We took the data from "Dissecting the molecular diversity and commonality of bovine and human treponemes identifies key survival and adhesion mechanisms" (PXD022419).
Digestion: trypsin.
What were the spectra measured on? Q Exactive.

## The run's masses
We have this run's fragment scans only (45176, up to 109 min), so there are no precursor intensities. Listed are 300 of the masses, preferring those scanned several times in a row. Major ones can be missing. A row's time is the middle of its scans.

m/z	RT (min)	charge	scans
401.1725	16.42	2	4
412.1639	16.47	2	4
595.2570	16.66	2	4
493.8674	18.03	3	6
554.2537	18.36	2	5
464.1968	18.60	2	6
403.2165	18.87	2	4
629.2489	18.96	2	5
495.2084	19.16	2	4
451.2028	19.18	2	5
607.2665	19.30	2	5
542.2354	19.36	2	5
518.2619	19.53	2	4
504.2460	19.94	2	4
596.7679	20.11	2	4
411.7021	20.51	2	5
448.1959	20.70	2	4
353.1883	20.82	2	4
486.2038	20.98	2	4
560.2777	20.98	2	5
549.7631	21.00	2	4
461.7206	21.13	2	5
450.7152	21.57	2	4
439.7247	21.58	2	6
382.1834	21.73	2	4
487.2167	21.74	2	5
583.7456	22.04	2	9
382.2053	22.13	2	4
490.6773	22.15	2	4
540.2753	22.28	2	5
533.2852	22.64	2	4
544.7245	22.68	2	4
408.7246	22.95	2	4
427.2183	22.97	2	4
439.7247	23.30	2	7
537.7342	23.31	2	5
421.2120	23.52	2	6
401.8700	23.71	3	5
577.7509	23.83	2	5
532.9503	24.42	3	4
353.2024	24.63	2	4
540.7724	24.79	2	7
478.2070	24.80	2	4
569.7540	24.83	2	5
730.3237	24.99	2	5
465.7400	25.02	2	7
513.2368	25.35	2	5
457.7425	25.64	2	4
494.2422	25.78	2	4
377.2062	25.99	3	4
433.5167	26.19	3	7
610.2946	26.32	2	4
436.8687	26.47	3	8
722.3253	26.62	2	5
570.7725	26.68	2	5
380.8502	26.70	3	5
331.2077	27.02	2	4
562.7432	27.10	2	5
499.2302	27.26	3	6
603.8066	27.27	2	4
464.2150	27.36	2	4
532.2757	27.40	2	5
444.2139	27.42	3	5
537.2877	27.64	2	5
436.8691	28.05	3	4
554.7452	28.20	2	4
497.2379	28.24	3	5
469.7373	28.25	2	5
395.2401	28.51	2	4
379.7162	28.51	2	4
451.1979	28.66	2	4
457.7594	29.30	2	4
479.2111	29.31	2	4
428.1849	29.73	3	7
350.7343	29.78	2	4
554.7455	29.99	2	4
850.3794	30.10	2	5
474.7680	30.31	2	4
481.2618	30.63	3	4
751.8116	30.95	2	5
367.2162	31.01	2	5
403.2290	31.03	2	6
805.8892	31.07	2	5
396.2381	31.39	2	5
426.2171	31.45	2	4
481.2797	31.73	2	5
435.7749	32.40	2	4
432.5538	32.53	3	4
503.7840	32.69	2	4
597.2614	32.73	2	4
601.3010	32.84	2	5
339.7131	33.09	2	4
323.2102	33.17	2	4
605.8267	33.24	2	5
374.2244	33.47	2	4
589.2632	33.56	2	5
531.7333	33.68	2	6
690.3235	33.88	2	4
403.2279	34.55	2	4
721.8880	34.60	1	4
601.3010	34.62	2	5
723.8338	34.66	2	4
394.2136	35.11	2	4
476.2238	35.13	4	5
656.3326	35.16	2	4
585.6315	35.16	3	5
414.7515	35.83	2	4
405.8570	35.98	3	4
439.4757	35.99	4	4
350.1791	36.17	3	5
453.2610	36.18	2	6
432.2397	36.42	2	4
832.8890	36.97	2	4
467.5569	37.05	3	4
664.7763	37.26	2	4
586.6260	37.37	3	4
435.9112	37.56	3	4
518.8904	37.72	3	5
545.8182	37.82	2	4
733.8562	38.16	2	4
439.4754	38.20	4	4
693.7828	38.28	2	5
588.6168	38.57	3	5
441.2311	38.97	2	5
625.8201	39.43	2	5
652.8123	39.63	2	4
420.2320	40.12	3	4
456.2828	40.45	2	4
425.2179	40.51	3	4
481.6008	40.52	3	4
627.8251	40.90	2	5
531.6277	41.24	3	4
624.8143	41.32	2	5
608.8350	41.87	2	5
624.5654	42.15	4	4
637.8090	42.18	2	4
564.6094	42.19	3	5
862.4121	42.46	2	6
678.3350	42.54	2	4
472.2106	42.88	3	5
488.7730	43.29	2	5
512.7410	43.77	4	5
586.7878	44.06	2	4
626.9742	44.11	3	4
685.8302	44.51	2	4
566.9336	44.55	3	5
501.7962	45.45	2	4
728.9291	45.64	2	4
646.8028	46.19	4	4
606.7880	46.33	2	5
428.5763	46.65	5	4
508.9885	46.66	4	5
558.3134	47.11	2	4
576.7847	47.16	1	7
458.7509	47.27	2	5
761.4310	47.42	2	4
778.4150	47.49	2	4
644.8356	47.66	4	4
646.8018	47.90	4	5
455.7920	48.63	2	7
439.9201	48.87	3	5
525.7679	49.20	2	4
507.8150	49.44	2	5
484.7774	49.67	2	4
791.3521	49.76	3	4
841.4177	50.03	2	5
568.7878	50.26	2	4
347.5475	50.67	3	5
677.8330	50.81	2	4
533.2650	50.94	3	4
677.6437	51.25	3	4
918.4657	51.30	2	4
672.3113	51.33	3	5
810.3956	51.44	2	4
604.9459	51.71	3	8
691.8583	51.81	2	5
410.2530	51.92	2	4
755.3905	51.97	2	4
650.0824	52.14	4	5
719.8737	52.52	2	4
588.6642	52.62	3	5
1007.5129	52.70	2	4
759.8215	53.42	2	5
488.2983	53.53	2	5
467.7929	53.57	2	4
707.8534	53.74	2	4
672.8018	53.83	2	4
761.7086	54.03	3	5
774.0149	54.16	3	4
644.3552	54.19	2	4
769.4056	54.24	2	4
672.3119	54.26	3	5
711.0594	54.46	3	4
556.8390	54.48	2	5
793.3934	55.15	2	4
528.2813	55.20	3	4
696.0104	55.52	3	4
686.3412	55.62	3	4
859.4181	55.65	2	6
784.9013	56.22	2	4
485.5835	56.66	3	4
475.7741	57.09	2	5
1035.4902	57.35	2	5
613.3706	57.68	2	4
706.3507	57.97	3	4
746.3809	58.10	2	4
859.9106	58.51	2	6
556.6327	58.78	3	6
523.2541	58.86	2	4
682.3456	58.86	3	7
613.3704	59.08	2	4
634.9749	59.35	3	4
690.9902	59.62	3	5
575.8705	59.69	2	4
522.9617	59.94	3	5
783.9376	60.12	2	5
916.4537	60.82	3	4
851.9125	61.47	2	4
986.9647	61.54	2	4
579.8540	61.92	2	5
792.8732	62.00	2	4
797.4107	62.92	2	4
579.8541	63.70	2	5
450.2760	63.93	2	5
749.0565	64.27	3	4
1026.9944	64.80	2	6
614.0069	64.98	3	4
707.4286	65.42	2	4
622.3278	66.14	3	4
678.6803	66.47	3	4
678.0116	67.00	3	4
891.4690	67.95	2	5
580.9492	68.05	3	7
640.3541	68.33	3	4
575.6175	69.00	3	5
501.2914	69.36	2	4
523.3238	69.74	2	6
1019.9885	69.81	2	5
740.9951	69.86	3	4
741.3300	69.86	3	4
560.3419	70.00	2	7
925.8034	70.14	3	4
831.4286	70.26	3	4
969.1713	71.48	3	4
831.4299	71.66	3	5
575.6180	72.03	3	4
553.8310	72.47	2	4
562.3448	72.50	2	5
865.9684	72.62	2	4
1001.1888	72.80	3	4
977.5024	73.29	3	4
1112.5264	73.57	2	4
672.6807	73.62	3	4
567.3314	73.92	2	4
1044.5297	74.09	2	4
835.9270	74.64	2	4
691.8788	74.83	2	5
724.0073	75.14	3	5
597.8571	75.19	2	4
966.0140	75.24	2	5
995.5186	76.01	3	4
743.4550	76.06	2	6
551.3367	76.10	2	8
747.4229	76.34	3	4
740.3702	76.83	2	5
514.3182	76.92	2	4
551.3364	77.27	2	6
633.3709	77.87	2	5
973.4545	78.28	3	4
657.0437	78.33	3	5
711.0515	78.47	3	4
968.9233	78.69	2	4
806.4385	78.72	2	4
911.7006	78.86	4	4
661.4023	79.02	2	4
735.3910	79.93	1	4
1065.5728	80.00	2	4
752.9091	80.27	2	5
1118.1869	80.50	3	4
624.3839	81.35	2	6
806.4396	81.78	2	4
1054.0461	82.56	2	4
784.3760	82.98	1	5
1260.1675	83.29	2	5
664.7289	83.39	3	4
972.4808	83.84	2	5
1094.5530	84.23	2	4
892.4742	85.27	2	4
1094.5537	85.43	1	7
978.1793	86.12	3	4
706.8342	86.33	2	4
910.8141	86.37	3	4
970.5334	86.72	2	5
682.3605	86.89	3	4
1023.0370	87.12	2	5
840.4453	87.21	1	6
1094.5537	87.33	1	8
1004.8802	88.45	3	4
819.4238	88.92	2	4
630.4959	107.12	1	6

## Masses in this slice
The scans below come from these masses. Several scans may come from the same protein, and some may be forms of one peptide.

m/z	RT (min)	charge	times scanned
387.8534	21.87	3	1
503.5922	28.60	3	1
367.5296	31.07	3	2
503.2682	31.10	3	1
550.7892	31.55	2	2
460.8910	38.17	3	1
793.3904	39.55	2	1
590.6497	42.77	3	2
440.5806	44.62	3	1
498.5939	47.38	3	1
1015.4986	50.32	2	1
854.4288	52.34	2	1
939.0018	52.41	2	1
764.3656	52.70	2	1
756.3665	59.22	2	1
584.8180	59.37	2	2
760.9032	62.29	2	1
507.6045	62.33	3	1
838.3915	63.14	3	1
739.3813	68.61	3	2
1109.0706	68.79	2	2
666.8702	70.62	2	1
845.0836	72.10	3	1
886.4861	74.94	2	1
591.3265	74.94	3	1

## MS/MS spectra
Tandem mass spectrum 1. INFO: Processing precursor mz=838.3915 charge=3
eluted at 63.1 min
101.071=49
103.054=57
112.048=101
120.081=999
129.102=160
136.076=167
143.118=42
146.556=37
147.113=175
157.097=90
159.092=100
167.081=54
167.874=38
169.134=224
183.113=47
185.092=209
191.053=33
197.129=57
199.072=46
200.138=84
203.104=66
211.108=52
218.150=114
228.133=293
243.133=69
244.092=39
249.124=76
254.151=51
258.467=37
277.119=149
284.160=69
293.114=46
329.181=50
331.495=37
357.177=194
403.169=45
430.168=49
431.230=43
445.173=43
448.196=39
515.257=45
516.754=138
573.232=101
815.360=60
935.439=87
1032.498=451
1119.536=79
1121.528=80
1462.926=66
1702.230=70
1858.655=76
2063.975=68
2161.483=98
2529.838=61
First choice: LNEWYESPVFESPSMEQIEAK [90%]
Identified fragments: immonium Q 101.07, immonium F 120.08, y1-H2O 129.10, immonium Y 136.08, y1 147.11, int SP-CO 157.10, immonium W 159.09, int SP-H2O 167.08, int PV-CO 169.13, int SP 185.09, int PV 197.13, a2 200.14, b2-NH3 211.11, y2 218.15, b2 228.13, int IE 243.13, int NE 244.09, int FE-CO 249.12, int FE 277.12, int SPV 284.16, int YE 293.11, a3 329.18, b3 357.18, int NEW 430.17, int SPVF 431.23, int PSME 445.17, y9(2+) 516.75, int PSMEQ 573.23, y8 935.44, y9 1032.50, y10 1119.54

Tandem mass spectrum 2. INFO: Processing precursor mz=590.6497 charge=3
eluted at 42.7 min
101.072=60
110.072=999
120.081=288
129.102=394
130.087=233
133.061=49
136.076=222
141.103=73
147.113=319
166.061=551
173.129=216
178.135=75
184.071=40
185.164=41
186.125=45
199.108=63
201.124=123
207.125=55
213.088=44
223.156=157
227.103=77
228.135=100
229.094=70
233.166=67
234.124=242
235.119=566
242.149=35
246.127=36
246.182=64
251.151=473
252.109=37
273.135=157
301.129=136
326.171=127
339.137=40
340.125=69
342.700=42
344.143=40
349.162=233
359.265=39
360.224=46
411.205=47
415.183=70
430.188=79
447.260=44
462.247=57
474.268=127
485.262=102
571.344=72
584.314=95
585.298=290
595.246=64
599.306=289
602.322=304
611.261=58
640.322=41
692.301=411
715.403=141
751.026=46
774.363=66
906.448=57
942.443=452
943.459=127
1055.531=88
First choice: IHPHNIDDLIQNNVK [99%]
Identified fragments: immonium Q 101.07, immonium H 110.07, y1-H2O 129.10, y1-NH3 130.09, y1 147.11, int HP-CO 207.13, a2 223.16, int NI 228.14, int NN 229.09, int HP 235.12, int IQ 242.15, y2 246.18, b2 251.15, int HN 252.11, int IDD 344.14, int PHN 349.16, y3 360.22, int PHNI 462.25, y4 474.27, b4 485.26, y5-NH3 585.30, b5 599.31, y5 602.32, b11-NH3(2+) 640.32, int PHNIDD 692.30, y6 715.40, b8 942.44, b9 1055.53

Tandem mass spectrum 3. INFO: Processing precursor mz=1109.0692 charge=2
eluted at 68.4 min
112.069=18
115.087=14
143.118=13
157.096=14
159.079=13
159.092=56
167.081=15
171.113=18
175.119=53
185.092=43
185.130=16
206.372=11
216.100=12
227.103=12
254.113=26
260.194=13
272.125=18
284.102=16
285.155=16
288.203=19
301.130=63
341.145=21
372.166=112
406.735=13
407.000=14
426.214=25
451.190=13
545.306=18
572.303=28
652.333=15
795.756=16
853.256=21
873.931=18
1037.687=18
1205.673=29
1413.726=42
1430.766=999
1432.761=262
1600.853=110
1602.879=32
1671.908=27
First choice: GEPSSSAGIPESFNVLVQELR selected as M+1 [90%]
Identified fragments: int GI-CO 143.12, int PS-CO 157.10, a2 159.08, int PS-H2O 167.08, int GI 171.11, y1 175.12, int PS 185.09, int SAG 216.10, int EP 227.10, int PSS-H2O 254.11, int PSS 272.13, y2 288.20, y4 545.31, y12 1430.77, y15 1671.91

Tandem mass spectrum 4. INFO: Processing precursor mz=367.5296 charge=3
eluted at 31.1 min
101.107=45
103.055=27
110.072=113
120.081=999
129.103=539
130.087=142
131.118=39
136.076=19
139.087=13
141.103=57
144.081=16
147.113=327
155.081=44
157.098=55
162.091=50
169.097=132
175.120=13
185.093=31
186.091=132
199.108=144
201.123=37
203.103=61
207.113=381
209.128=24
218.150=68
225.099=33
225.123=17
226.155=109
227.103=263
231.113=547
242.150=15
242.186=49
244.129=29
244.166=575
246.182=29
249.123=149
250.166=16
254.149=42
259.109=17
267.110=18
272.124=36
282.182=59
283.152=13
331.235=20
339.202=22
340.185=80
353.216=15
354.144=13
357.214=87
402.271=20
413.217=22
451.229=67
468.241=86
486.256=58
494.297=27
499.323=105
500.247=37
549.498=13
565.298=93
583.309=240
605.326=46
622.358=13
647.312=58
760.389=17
First choice: SPGVIFSHEK [95%]
Identified fragments: immonium K 101.11, immonium H 110.07, immonium F 120.08, y1-H2O 129.10, y1-NH3 130.09, y1 147.11, a2 157.10, b2 185.09, y3(2+) 207.11, int PGV 254.15, int SHE 354.14, y3 413.22, y4 500.25, y5 647.31, y6 760.39

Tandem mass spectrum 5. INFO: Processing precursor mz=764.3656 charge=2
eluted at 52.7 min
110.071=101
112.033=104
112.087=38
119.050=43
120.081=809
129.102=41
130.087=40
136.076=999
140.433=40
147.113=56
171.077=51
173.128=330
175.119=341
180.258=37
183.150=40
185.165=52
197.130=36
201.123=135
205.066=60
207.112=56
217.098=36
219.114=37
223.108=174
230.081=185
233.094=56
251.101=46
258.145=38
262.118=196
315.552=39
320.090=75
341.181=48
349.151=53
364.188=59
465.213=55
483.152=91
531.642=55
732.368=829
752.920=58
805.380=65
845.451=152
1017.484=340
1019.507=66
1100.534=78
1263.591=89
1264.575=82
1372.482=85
First choice: SIYM(ox)GDIPLMTDR [99%]
Identified fragments: immonium R-NH3 112.09, immonium Y 136.08, a2 173.13, y1 175.12, b2 201.12, int M(ox)G 205.07, int MT 233.09, int M(ox)GD 320.09, b3 364.19, int YM(ox)GD 483.15, y6 732.37, y7 845.45, y10-CH4SO 1100.53

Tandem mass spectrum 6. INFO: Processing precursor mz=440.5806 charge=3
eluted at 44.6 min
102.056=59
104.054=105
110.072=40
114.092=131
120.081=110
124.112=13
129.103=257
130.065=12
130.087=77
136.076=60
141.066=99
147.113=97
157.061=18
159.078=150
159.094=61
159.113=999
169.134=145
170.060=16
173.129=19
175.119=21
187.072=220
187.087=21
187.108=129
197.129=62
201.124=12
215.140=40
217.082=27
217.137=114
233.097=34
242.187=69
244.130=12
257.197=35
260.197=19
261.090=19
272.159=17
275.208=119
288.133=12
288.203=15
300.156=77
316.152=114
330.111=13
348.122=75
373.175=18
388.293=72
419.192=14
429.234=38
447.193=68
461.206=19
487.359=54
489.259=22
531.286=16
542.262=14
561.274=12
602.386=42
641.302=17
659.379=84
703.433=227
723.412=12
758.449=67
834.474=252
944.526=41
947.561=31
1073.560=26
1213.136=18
First choice: SVGEIMTDVLKK [99%]
Identified fragments: immonium E 102.06, immonium M 104.05, y1-H2O 129.10, y1-NH3 130.09, y1 147.11, int GE-CO 159.08, a2 159.11, int GE 187.07, b2 187.11, int TD 217.08, int MT 233.10, int LK 242.19, b3 244.13, y2-H2O 257.20, y2 275.21, int GEI 300.16, int TDV 316.15, int MTD-H2O 330.11, int MTD 348.12, b4 373.18, y3 388.29, int TDVL 429.23, int MTDV 447.19, int IMTD 461.21, y4 487.36, y5 602.39, y6 703.43, y7 834.47, y8 947.56

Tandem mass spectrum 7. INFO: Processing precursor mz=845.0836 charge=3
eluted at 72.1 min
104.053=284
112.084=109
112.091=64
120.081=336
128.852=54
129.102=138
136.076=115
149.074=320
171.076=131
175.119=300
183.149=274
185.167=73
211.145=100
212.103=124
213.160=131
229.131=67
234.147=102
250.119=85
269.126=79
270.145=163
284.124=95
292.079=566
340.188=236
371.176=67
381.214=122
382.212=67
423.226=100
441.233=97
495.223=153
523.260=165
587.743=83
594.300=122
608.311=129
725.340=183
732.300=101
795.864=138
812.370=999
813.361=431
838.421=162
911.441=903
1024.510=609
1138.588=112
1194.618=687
First choice: MC(cam)PIETPEGPNIGLIVSMANYAR [90%]
Identified fragments: immonium M 104.05, immonium Y 136.08, y1 175.12, int PI-CO 183.15, int PI 211.15, int PN 212.10, int IV 213.16, y2-NH3 229.13, int GPN 269.13, int PEG 284.12, b2 292.08, int PIE 340.19, int C(cam)PI 371.18, int PIET 441.23, int PEGPN 495.22, y4 523.26, y5 594.30, y6 725.34, b6 732.30, y7 812.37, y8 911.44, y9 1024.51, y11 1194.62

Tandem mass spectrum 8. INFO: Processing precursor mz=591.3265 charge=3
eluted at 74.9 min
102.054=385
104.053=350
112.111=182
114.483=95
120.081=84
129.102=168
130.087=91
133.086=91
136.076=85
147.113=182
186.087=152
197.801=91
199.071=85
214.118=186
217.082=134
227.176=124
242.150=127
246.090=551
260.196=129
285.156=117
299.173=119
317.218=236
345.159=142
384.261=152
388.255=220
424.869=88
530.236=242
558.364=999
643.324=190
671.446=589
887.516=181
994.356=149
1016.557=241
First choice: MNVGQILESELGLAGLK [99%]
Identified fragments: immonium E 102.05, immonium M 104.05, y1-H2O 129.10, y1-NH3 130.09, y1 147.11, int GQ 186.09, int ES-H2O 199.07, int NV 214.12, int ES 217.08, int IL 227.18, int QI 242.15, b2 246.09, y2 260.20, int VGQ 285.16, int GQI 299.17, y3 317.22, b3 345.16, y4 388.26, b5 530.24, y6 558.36, b6 643.32, y7 671.45, y9 887.52, y10 1016.56

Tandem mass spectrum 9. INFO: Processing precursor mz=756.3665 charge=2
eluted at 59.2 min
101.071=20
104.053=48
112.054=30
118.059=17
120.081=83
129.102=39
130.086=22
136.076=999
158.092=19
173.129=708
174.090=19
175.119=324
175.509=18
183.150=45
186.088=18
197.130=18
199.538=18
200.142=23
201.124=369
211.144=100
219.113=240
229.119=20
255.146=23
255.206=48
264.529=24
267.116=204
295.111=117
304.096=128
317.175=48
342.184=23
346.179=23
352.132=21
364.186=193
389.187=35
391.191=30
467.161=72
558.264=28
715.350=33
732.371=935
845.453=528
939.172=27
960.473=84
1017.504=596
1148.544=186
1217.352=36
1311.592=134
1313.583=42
Compared with scan 5, this peptide measures about 16.00 Da lighter. Shared peaks include scan 5's b2, b3, y1, y6 and y7.
First choice: SIYMGDIPLMTDR [99%]
Identified fragments: immonium M 104.05, immonium Y 136.08, y1-NH3 158.09, a2 173.13, y1 175.12, int IP-CO 183.15, b2 201.12, int IP 211.14, int DI 229.12, int YM-CO 267.12, int YM 295.11, int MGD 304.10, int PLM 342.18, b3-H2O 346.18, int YMG 352.13, b3 364.19, y3 391.19, int YMGD 467.16, y6-NH3 715.35, y6 732.37, y7 845.45, y8 960.47, y9 1017.50, y10 1148.54

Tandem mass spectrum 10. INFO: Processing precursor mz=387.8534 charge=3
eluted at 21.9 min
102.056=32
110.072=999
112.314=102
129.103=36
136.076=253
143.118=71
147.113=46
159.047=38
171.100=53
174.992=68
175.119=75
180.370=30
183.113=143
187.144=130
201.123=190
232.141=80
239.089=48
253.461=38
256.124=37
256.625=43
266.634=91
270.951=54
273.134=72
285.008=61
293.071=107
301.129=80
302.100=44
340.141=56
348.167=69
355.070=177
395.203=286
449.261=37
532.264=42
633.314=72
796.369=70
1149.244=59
First choice: EVHYTHYGR [99%]
Identified fragments: a1 102.06, immonium H 110.07, immonium Y 136.08, y1 175.12, a2 201.12, y2 232.14, y4(2+) 266.63, int HY-CO 273.13, int HY 301.13, b3-H2O 348.17, y3 395.20, y4 532.26, y5 633.31, y6 796.37

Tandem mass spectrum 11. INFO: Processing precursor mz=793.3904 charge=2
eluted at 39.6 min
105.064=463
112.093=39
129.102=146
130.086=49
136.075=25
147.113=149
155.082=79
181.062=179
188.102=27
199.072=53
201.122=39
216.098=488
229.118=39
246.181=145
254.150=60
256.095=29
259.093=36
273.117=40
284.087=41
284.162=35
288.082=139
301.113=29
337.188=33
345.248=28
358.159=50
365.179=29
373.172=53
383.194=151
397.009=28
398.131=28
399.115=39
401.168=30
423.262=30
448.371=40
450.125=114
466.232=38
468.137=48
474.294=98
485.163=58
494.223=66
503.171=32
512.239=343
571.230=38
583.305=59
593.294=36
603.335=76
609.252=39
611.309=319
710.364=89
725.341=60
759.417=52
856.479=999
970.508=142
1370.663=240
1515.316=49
First choice: SQGDDLNPGVEEVVK [99%]
Identified fragments: y1-H2O 129.10, y1-NH3 130.09, y1 147.11, int PG 155.08, a2 188.10, b2-NH3 199.07, int DL-CO 201.12, b2 216.10, int DL 229.12, y2 246.18, int PGV 254.15, b3-NH3 256.10, int EE 259.09, b3 273.12, int GDD 288.08, int QGD 301.11, y3 345.25, int VEE 358.16, int PGVE 383.19, int GDDL 401.17, y4 474.29, b5-H2O 485.16, b5 503.17, y5 603.34, y7 759.42, y8 856.48, y9 970.51, y13 1370.66

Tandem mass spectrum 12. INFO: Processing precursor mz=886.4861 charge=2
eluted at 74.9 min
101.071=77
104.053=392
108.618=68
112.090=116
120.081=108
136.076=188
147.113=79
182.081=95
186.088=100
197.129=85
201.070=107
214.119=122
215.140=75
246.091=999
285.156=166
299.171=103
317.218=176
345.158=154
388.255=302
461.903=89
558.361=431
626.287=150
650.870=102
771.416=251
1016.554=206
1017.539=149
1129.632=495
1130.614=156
Same neutral mass as scan 8, at another charge and at about the same time. Recurring here: that scan's b2, b3, y1, y3, y4, y6 and y10.
First choice: MNVGQILESELGLAGLK [99%]
Identified fragments: immonium Q 101.07, immonium M 104.05, y1 147.11, int GQ 186.09, int NV 214.12, b2 246.09, int VGQ 285.16, int GQI 299.17, y3 317.22, b3 345.16, y4 388.26, y6 558.36, b6-NH3 626.29, y10 1016.55, y11 1129.63

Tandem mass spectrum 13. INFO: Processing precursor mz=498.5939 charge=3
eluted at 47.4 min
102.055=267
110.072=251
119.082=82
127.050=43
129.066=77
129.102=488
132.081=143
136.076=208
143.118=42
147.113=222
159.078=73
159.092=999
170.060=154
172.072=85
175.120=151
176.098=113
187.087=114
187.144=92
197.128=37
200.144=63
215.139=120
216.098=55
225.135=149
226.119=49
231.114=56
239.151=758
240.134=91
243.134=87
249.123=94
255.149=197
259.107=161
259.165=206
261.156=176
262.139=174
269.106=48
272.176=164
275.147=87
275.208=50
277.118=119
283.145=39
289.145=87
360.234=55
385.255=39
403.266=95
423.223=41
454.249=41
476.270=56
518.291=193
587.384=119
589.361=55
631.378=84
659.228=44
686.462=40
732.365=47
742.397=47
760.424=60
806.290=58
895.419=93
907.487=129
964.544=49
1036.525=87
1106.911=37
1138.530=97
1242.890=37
First choice: GTWLEFEIDQKK [99%]
Identified fragments: immonium E 102.06, y1-H2O 129.10, y1 147.11, b2 159.08, immonium W 159.09, y2 275.21, y3-H2O 385.26, y3 403.27, y7(2+) 454.25, y4 518.29, y5 631.38, y6 760.42, y7 907.49, y8 1036.53

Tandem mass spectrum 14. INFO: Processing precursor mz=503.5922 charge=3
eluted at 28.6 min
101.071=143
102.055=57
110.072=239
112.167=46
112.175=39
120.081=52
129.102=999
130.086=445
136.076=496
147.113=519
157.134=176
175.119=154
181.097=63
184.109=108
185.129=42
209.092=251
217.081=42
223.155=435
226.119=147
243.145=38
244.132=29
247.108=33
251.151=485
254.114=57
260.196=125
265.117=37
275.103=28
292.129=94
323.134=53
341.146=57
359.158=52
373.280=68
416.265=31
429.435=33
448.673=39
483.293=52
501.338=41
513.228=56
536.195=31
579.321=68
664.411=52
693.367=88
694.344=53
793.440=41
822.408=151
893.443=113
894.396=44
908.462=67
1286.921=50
First choice: NKDDKDEYQLLK [99%]
Identified fragments: immonium Q 101.07, immonium E 102.06, y1-H2O 129.10, y1-NH3 130.09, immonium Y 136.08, y1 147.11, b2-NH3 226.12, b2 243.15, y2 260.20, b3-NH3 341.15, int KDD 359.16, y3 373.28, y4 501.34, int DEYQ 536.20, y5 664.41, y6 793.44, y7 908.46
Probably co-isolated: LAENYIQR [z=2] - y1 175.12, b2 185.13, y4 579.32, y5 693.37, y6 822.41, y7 893.44

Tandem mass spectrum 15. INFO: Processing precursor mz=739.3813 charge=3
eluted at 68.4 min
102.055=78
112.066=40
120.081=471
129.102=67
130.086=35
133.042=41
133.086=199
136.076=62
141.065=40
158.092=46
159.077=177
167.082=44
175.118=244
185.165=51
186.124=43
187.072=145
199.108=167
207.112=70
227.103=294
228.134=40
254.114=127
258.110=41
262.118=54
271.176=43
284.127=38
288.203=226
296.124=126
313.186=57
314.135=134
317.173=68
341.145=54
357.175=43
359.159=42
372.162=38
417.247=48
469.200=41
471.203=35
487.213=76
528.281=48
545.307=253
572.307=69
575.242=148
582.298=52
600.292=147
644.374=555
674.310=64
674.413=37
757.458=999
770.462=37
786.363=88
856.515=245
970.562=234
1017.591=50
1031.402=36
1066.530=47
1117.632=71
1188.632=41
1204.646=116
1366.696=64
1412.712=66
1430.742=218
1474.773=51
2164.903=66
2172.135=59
First choice: GEPSSSAGIPESFNVLVQELR [99%]
Identified fragments: immonium E 102.06, immonium F 120.08, y1-NH3 158.09, a2 159.08, y1 175.12, b2 187.07, int EP-CO 199.11, int EP 227.10, int VQ 228.13, int QE 258.11, int FN 262.12, y2-NH3 271.18, b3 284.13, y2 288.20, int EPS-H2O 296.12, int EPS 314.14, int VQE 357.18, int PSSS 359.16, y3 417.25, int PSSSAG 487.21, y4-NH3 528.28, y4 545.31, y5 644.37, y6 757.46, b9 786.36, y7 856.52, y8 970.56, y9 1117.63, y10 1204.65, y12 1430.74

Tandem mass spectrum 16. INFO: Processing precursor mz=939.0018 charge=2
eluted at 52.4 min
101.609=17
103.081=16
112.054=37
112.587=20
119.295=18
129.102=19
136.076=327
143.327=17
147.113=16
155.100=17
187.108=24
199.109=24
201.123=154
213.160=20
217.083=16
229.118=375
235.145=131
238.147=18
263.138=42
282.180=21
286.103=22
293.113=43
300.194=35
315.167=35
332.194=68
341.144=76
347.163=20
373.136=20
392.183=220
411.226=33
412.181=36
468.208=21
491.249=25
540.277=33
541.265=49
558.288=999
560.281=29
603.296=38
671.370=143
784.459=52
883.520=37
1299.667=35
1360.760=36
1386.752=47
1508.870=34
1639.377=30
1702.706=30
First choice: VEYVSSESIVIIPENAK [99%]
Identified fragments: y1-H2O 129.10, immonium Y 136.08, y1 147.11, int VS 187.11, a2 201.12, int IV 213.16, int SE 217.08, b2 229.12, int YV-CO 235.15, int YV 263.14, int SIV-H2O 282.18, int EY 293.11, int SIV 300.19, y3-NH3 315.17, y3 332.19, int PEN 341.14, b3 392.18, int PENA 412.18, b4 491.25, y5-H2O 540.28, y5-NH3 541.27, y5 558.29, b5-H2O 560.28, y6 671.37, y7 784.46, y8 883.52, y13 1386.75

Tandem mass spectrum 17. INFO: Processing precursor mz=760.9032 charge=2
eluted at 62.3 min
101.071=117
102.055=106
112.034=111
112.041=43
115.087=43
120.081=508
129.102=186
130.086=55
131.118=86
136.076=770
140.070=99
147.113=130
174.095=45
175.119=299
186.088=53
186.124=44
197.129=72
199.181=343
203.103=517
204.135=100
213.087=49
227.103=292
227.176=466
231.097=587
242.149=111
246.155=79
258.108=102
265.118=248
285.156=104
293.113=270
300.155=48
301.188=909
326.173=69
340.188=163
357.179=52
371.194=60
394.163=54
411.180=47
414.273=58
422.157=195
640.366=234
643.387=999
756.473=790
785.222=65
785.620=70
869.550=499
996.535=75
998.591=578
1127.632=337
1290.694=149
First choice: TEYEELIGQVLAR [99%]
Identified fragments: immonium Q 101.07, immonium E 102.06, immonium Y 136.08, y1 175.12, int GQ 186.09, int LI-CO 199.18, a2 203.10, b2-H2O 213.09, int LI 227.18, b2 231.10, y2 246.16, int EY-CO 265.12, int GQV 285.16, int EY 293.11, b3 394.16, int EYE 422.16, y6 643.39, y7 756.47, y8 869.55, y9 998.59, y10 1127.63, y11 1290.69

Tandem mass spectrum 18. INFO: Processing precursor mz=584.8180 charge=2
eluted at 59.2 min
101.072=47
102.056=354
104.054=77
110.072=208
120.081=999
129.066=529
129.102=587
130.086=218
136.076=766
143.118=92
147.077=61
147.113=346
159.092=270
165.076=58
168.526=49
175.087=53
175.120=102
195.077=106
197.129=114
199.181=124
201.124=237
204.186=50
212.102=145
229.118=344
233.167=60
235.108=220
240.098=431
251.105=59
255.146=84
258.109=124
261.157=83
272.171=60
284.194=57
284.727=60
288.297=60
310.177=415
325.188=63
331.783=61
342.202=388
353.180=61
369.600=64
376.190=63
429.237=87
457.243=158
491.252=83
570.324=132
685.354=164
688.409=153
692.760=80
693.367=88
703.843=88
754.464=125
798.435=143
First choice: EQIIDLFYK [99%]
Identified fragments: immonium Q 101.07, a1 102.06, immonium F 120.08, y1-H2O 129.10, y1-NH3 130.09, immonium Y 136.08, y1 147.11, int ID-CO 201.12, int ID 229.12, b2-H2O 240.10, b2 258.11, int LF 261.16, y2 310.18, int IID 342.20, b3-H2O 353.18, y3 457.24, y4 570.32, y5 685.35, y6 798.44

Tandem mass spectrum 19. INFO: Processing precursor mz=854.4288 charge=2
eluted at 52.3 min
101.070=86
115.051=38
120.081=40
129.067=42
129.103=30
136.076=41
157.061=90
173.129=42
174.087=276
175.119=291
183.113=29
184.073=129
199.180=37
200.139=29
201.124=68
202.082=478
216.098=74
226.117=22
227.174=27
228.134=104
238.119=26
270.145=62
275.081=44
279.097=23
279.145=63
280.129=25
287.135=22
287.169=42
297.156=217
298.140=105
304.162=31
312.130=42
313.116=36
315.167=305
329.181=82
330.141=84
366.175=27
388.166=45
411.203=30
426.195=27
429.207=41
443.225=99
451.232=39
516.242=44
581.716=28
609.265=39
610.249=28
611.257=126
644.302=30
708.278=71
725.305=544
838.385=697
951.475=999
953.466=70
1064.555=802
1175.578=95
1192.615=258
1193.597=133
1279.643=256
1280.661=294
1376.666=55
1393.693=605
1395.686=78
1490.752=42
First choice: NSLNSQIIINC(cam)FER [99%]
Identified fragments: immonium Q 101.07, immonium F 120.08, int SL-CO 173.13, a2 174.09, y1 175.12, int SL-H2O 183.11, b2-H2O 184.07, int II-CO 199.18, int LN-CO 200.14, int SL 201.12, b2 202.08, int SQ 216.10, int II 227.17, int LN 228.13, int NC(cam) 275.08, y2-NH3 287.14, a3 287.17, b3-H2O 297.16, b3-NH3 298.14, y2 304.16, int NSQ-H2O 312.13, b3 315.17, int SQI 329.18, int NSQ 330.14, int INC(cam) 388.17, b4-H2O 411.20, b4 429.21, int LNSQ 443.23, y3 451.23, b5 516.24, y4 611.26, b6 644.30, y5-NH3 708.28, y5 725.31, y6 838.39, y7 951.48, y8 1064.56, y9-NH3 1175.58, y9 1192.62, y10 1279.64, y11-NH3 1376.67, y11 1393.69

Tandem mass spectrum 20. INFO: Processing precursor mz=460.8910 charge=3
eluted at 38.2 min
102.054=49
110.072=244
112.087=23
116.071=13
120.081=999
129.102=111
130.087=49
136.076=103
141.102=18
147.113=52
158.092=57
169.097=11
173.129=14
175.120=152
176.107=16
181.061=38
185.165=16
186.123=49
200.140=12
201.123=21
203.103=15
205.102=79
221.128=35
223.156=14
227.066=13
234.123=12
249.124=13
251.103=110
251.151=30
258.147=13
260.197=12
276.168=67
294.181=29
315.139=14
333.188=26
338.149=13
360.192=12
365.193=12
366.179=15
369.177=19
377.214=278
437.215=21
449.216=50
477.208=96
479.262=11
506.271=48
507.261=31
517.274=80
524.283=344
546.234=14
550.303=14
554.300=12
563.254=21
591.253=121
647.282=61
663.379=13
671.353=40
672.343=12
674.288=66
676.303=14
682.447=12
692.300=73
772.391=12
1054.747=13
First choice: EDLHNTFFTTR [99%]
Identified fragments: a1 102.05, immonium H 110.07, immonium R-NH3 112.09, immonium F 120.08, y1-NH3 158.09, y1 175.12, int TT 203.10, int TF-CO 221.13, int LH-CO 223.16, b2-H2O 227.07, int TF 249.12, int LH 251.15, y2 276.17, y3-NH3 360.19, int LHN 365.19, y3 377.21, b4-H2O 477.21, y4-H2O 506.27, y4-NH3 507.26, y4 524.28, b5-H2O 591.25, y5 671.35, b6-H2O 692.30, y6 772.39
Probably co-isolated: HDLALIIK [z=2] - y1 147.11, y2 260.20, b3 366.18, b4 437.22, b5 550.30, b6 663.38

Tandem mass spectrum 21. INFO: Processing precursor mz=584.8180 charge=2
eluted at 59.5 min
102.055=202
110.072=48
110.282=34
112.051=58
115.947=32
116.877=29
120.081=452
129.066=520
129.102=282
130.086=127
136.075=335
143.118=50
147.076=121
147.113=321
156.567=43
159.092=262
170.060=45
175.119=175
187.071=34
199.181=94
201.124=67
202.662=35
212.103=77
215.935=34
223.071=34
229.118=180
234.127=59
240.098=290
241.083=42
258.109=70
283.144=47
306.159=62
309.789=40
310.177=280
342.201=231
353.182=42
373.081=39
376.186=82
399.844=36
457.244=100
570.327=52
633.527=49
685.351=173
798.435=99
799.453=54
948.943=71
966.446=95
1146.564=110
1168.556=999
The same precursor as scan 18 and at about the same time. The peaks in common include scan 18's b2, y1, y2, y3, y4, y5 and y6.
First choice: EQIIDLFYK [99%]
Identified fragments: a1 102.06, immonium F 120.08, y1-H2O 129.10, y1-NH3 130.09, immonium Y 136.08, y1 147.11, b2-H2O 240.10, b2-NH3 241.08, b2 258.11, y2 310.18, int IID 342.20, b3-H2O 353.18, int DLF 376.19, y3 457.24, y4 570.33, y5 685.35, y6 798.44

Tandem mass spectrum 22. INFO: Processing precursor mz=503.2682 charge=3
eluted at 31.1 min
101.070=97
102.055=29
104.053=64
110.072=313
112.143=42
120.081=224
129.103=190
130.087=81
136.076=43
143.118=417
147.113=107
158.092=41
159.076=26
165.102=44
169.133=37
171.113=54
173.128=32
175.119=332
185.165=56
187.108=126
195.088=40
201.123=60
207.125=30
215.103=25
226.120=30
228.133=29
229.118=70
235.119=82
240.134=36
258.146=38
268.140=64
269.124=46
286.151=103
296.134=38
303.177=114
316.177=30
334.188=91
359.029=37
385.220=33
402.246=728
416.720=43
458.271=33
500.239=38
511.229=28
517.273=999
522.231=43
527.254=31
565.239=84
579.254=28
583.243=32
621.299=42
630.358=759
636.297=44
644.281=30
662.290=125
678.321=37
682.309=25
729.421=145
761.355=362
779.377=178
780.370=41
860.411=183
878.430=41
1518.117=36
First choice: VPHGTEGTVIDVQR [99%]
Identified fragments: immonium Q 101.07, immonium E 102.06, immonium H 110.07, y1-NH3 158.09, int GT 159.08, a2 169.13, int TV-CO 173.13, y1 175.12, int DV-CO 187.11, int HG 195.09, int TV 201.12, int PH-CO 207.13, int DV 215.10, int VQ 228.13, int ID 229.12, int PH 235.12, int GTV-H2O 240.13, int GTV 258.15, y2-NH3 286.15, int HGT 296.13, y2 303.18, b3-H2O 316.18, b3 334.19, y3-NH3 385.22, y3 402.25, y4 517.27, int PHGTE 522.23, int PHGTEG 579.25, b6 621.30, y5 630.36, b7 678.32, y6 729.42, b8-H2O 761.36, b9 878.43

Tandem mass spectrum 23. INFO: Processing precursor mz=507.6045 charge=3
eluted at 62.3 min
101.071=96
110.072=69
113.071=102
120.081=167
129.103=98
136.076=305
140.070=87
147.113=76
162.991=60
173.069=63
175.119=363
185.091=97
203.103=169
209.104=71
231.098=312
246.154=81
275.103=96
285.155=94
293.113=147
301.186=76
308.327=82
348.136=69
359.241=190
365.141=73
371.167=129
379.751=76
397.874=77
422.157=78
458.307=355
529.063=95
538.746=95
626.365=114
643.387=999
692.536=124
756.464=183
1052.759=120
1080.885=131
Same neutral mass as scan 17, in a different charge state and at about the same time. Recurring here: scan 17's b2, y1, y2, y6 and y7.
First choice: TEYEELIGQVLAR [99%]
Identified fragments: immonium Q 101.07, immonium Y 136.08, y1 175.12, a2 203.10, b2 231.10, y2 246.15, int EY-H2O 275.10, int GQV 285.16, int EY 293.11, y3 359.24, int EYE 422.16, y4 458.31, y6-NH3 626.37, y6 643.39, y7 756.46

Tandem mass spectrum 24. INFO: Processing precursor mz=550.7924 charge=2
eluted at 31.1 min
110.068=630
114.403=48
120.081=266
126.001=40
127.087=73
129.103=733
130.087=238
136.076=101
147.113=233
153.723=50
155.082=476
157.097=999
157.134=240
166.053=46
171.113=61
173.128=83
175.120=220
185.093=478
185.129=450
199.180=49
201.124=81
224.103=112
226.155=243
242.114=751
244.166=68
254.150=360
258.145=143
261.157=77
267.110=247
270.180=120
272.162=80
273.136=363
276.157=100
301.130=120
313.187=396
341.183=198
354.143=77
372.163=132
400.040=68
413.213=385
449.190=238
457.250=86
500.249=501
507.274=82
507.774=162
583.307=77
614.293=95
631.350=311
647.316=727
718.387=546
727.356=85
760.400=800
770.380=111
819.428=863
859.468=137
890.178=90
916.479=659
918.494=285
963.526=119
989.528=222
The same neutral mass as scan 4, at another charge and at about the same time. Recurring here: that scan's b2, y1, y3, y4, y5 and y6.
First choice: SPGVIFSHEK [99%]
Identified fragments: immonium F 120.08, int PG-CO 127.09, y1-H2O 129.10, y1-NH3 130.09, y1 147.11, int PG 155.08, a2 157.10, b2 185.09, b3-H2O 224.10, b3 242.11, int PGV 254.15, y2-H2O 258.15, int HE 267.11, int GVI 270.18, y2 276.16, a4 313.19, b4 341.18, int SHE 354.14, y3 413.21, y4 500.25, y9(2+) 507.27, y5 647.32, y6 760.40, y7 859.47

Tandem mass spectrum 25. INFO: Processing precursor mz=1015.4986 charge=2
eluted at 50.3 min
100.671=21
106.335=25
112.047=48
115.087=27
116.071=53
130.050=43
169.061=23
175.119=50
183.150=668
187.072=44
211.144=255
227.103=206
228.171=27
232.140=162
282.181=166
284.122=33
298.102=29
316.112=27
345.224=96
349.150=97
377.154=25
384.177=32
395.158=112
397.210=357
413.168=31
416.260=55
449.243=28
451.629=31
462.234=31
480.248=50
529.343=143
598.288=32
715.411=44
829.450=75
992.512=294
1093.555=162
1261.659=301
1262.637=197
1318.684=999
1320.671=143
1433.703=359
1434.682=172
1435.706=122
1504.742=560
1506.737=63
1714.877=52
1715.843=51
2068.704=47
First choice: EGEPIADGPATYNGELALGR [99%]
Identified fragments: b2-H2O 169.06, y1 175.12, int PI-CO 183.15, b2 187.07, int PI 211.14, int EP 227.10, y2 232.14, int PIA 282.18, int GEP 284.12, b3-H2O 298.10, b3 316.11, y3 345.22, b4-H2O 395.16, int GEPI 397.21, b4 413.17, y4 416.26, y5 529.34, y7 715.41, y8 829.45, y9 992.51, y10 1093.56, y12 1261.66, y13 1318.68, y14 1433.70, y15 1504.74, y17 1714.88

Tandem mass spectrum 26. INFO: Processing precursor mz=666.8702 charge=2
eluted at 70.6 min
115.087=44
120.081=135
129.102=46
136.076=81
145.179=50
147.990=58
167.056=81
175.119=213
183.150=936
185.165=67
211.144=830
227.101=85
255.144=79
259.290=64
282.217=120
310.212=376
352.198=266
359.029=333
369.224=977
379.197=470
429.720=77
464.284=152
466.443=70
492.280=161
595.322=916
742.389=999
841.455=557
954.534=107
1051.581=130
First choice: (pyro)-QAVPLVFPEPPR [99%]
Identified fragments: immonium F 120.08, y1 175.12, int PL-CO 183.15, int PL 211.14, int PE 227.10, y2-NH3 255.14, int VPL 310.21, y3-NH3 352.20, y3 369.22, b4 379.20, a5 464.28, b5 492.28, y5 595.32, y6 742.39, y7 841.46, y8 954.53, y9 1051.58

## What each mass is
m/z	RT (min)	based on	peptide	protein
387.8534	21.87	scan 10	EVHYTHYGR	rpoB
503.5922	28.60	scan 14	NKDDKDEYQLLK	rpoB
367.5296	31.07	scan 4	SPGVIFSHEK	rpoB
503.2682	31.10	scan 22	VPHGTEGTVIDVQR	rpoB
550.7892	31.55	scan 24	SPGVIFSHEK	rpoB
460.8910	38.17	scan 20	EDLHNTFFTTR	rpoB
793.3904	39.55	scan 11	SQGDDLNPGVEEVVK	rpoB
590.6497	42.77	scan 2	IHPHNIDDLIQNNVK	rpoB
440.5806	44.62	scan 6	SVGEIMTDVLKK	rpoB
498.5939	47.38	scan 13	GTWLEFEIDQKK	rpoB
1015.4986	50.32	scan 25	EGEPIADGPATYNGELALGR	rpoB
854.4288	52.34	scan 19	NSLNSQIIINC(cam)FER	rpoB
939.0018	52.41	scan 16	VEYVSSESIVIIPENAK	rpoB
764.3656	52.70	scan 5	SIYM(ox)GDIPLMTDR	rpoB
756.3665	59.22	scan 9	SIYMGDIPLMTDR	rpoB
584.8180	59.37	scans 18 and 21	EQIIDLFYK	rpoB
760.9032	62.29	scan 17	TEYEELIGQVLAR	rpoB
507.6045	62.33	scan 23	TEYEELIGQVLAR	rpoB
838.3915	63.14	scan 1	LNEWYESPVFESPSMEQIEAK	rpoB
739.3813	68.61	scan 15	GEPSSSAGIPESFNVLVQELR	rpoB
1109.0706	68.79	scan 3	GEPSSSAGIPESFNVLVQELR selected as M+1	rpoB
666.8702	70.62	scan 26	(pyro)-QAVPLVFPEPPR	rpoB
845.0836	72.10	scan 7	MC(cam)PIETPEGPNIGLIVSMANYAR	rpoB
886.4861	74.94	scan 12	MNVGQILESELGLAGLK	rpoB
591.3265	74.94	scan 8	MNVGQILESELGLAGLK	rpoB

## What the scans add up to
- Scans 1, 2, 3, 4, 5, 6, 7, 8, 9, 10, 11, 12, 13, 14, 15, 16, 17, 18, 19, 20, 21, 22, 23, 24, 25 and 26: 20 peptides of DNA-directed RNA polymerase subunit beta (rpoB, S6A7Z5, Treponema pedis). These scans cover residues 139-151, 170-179, 191-202, 230-238, 249-261, 282-296, 307-320, 361-371, 433-444, 527-558, 666-677, 702-730, 754-773, 895-908, 912-926, 982-1019 and 1132-1152 of its 1187 residues.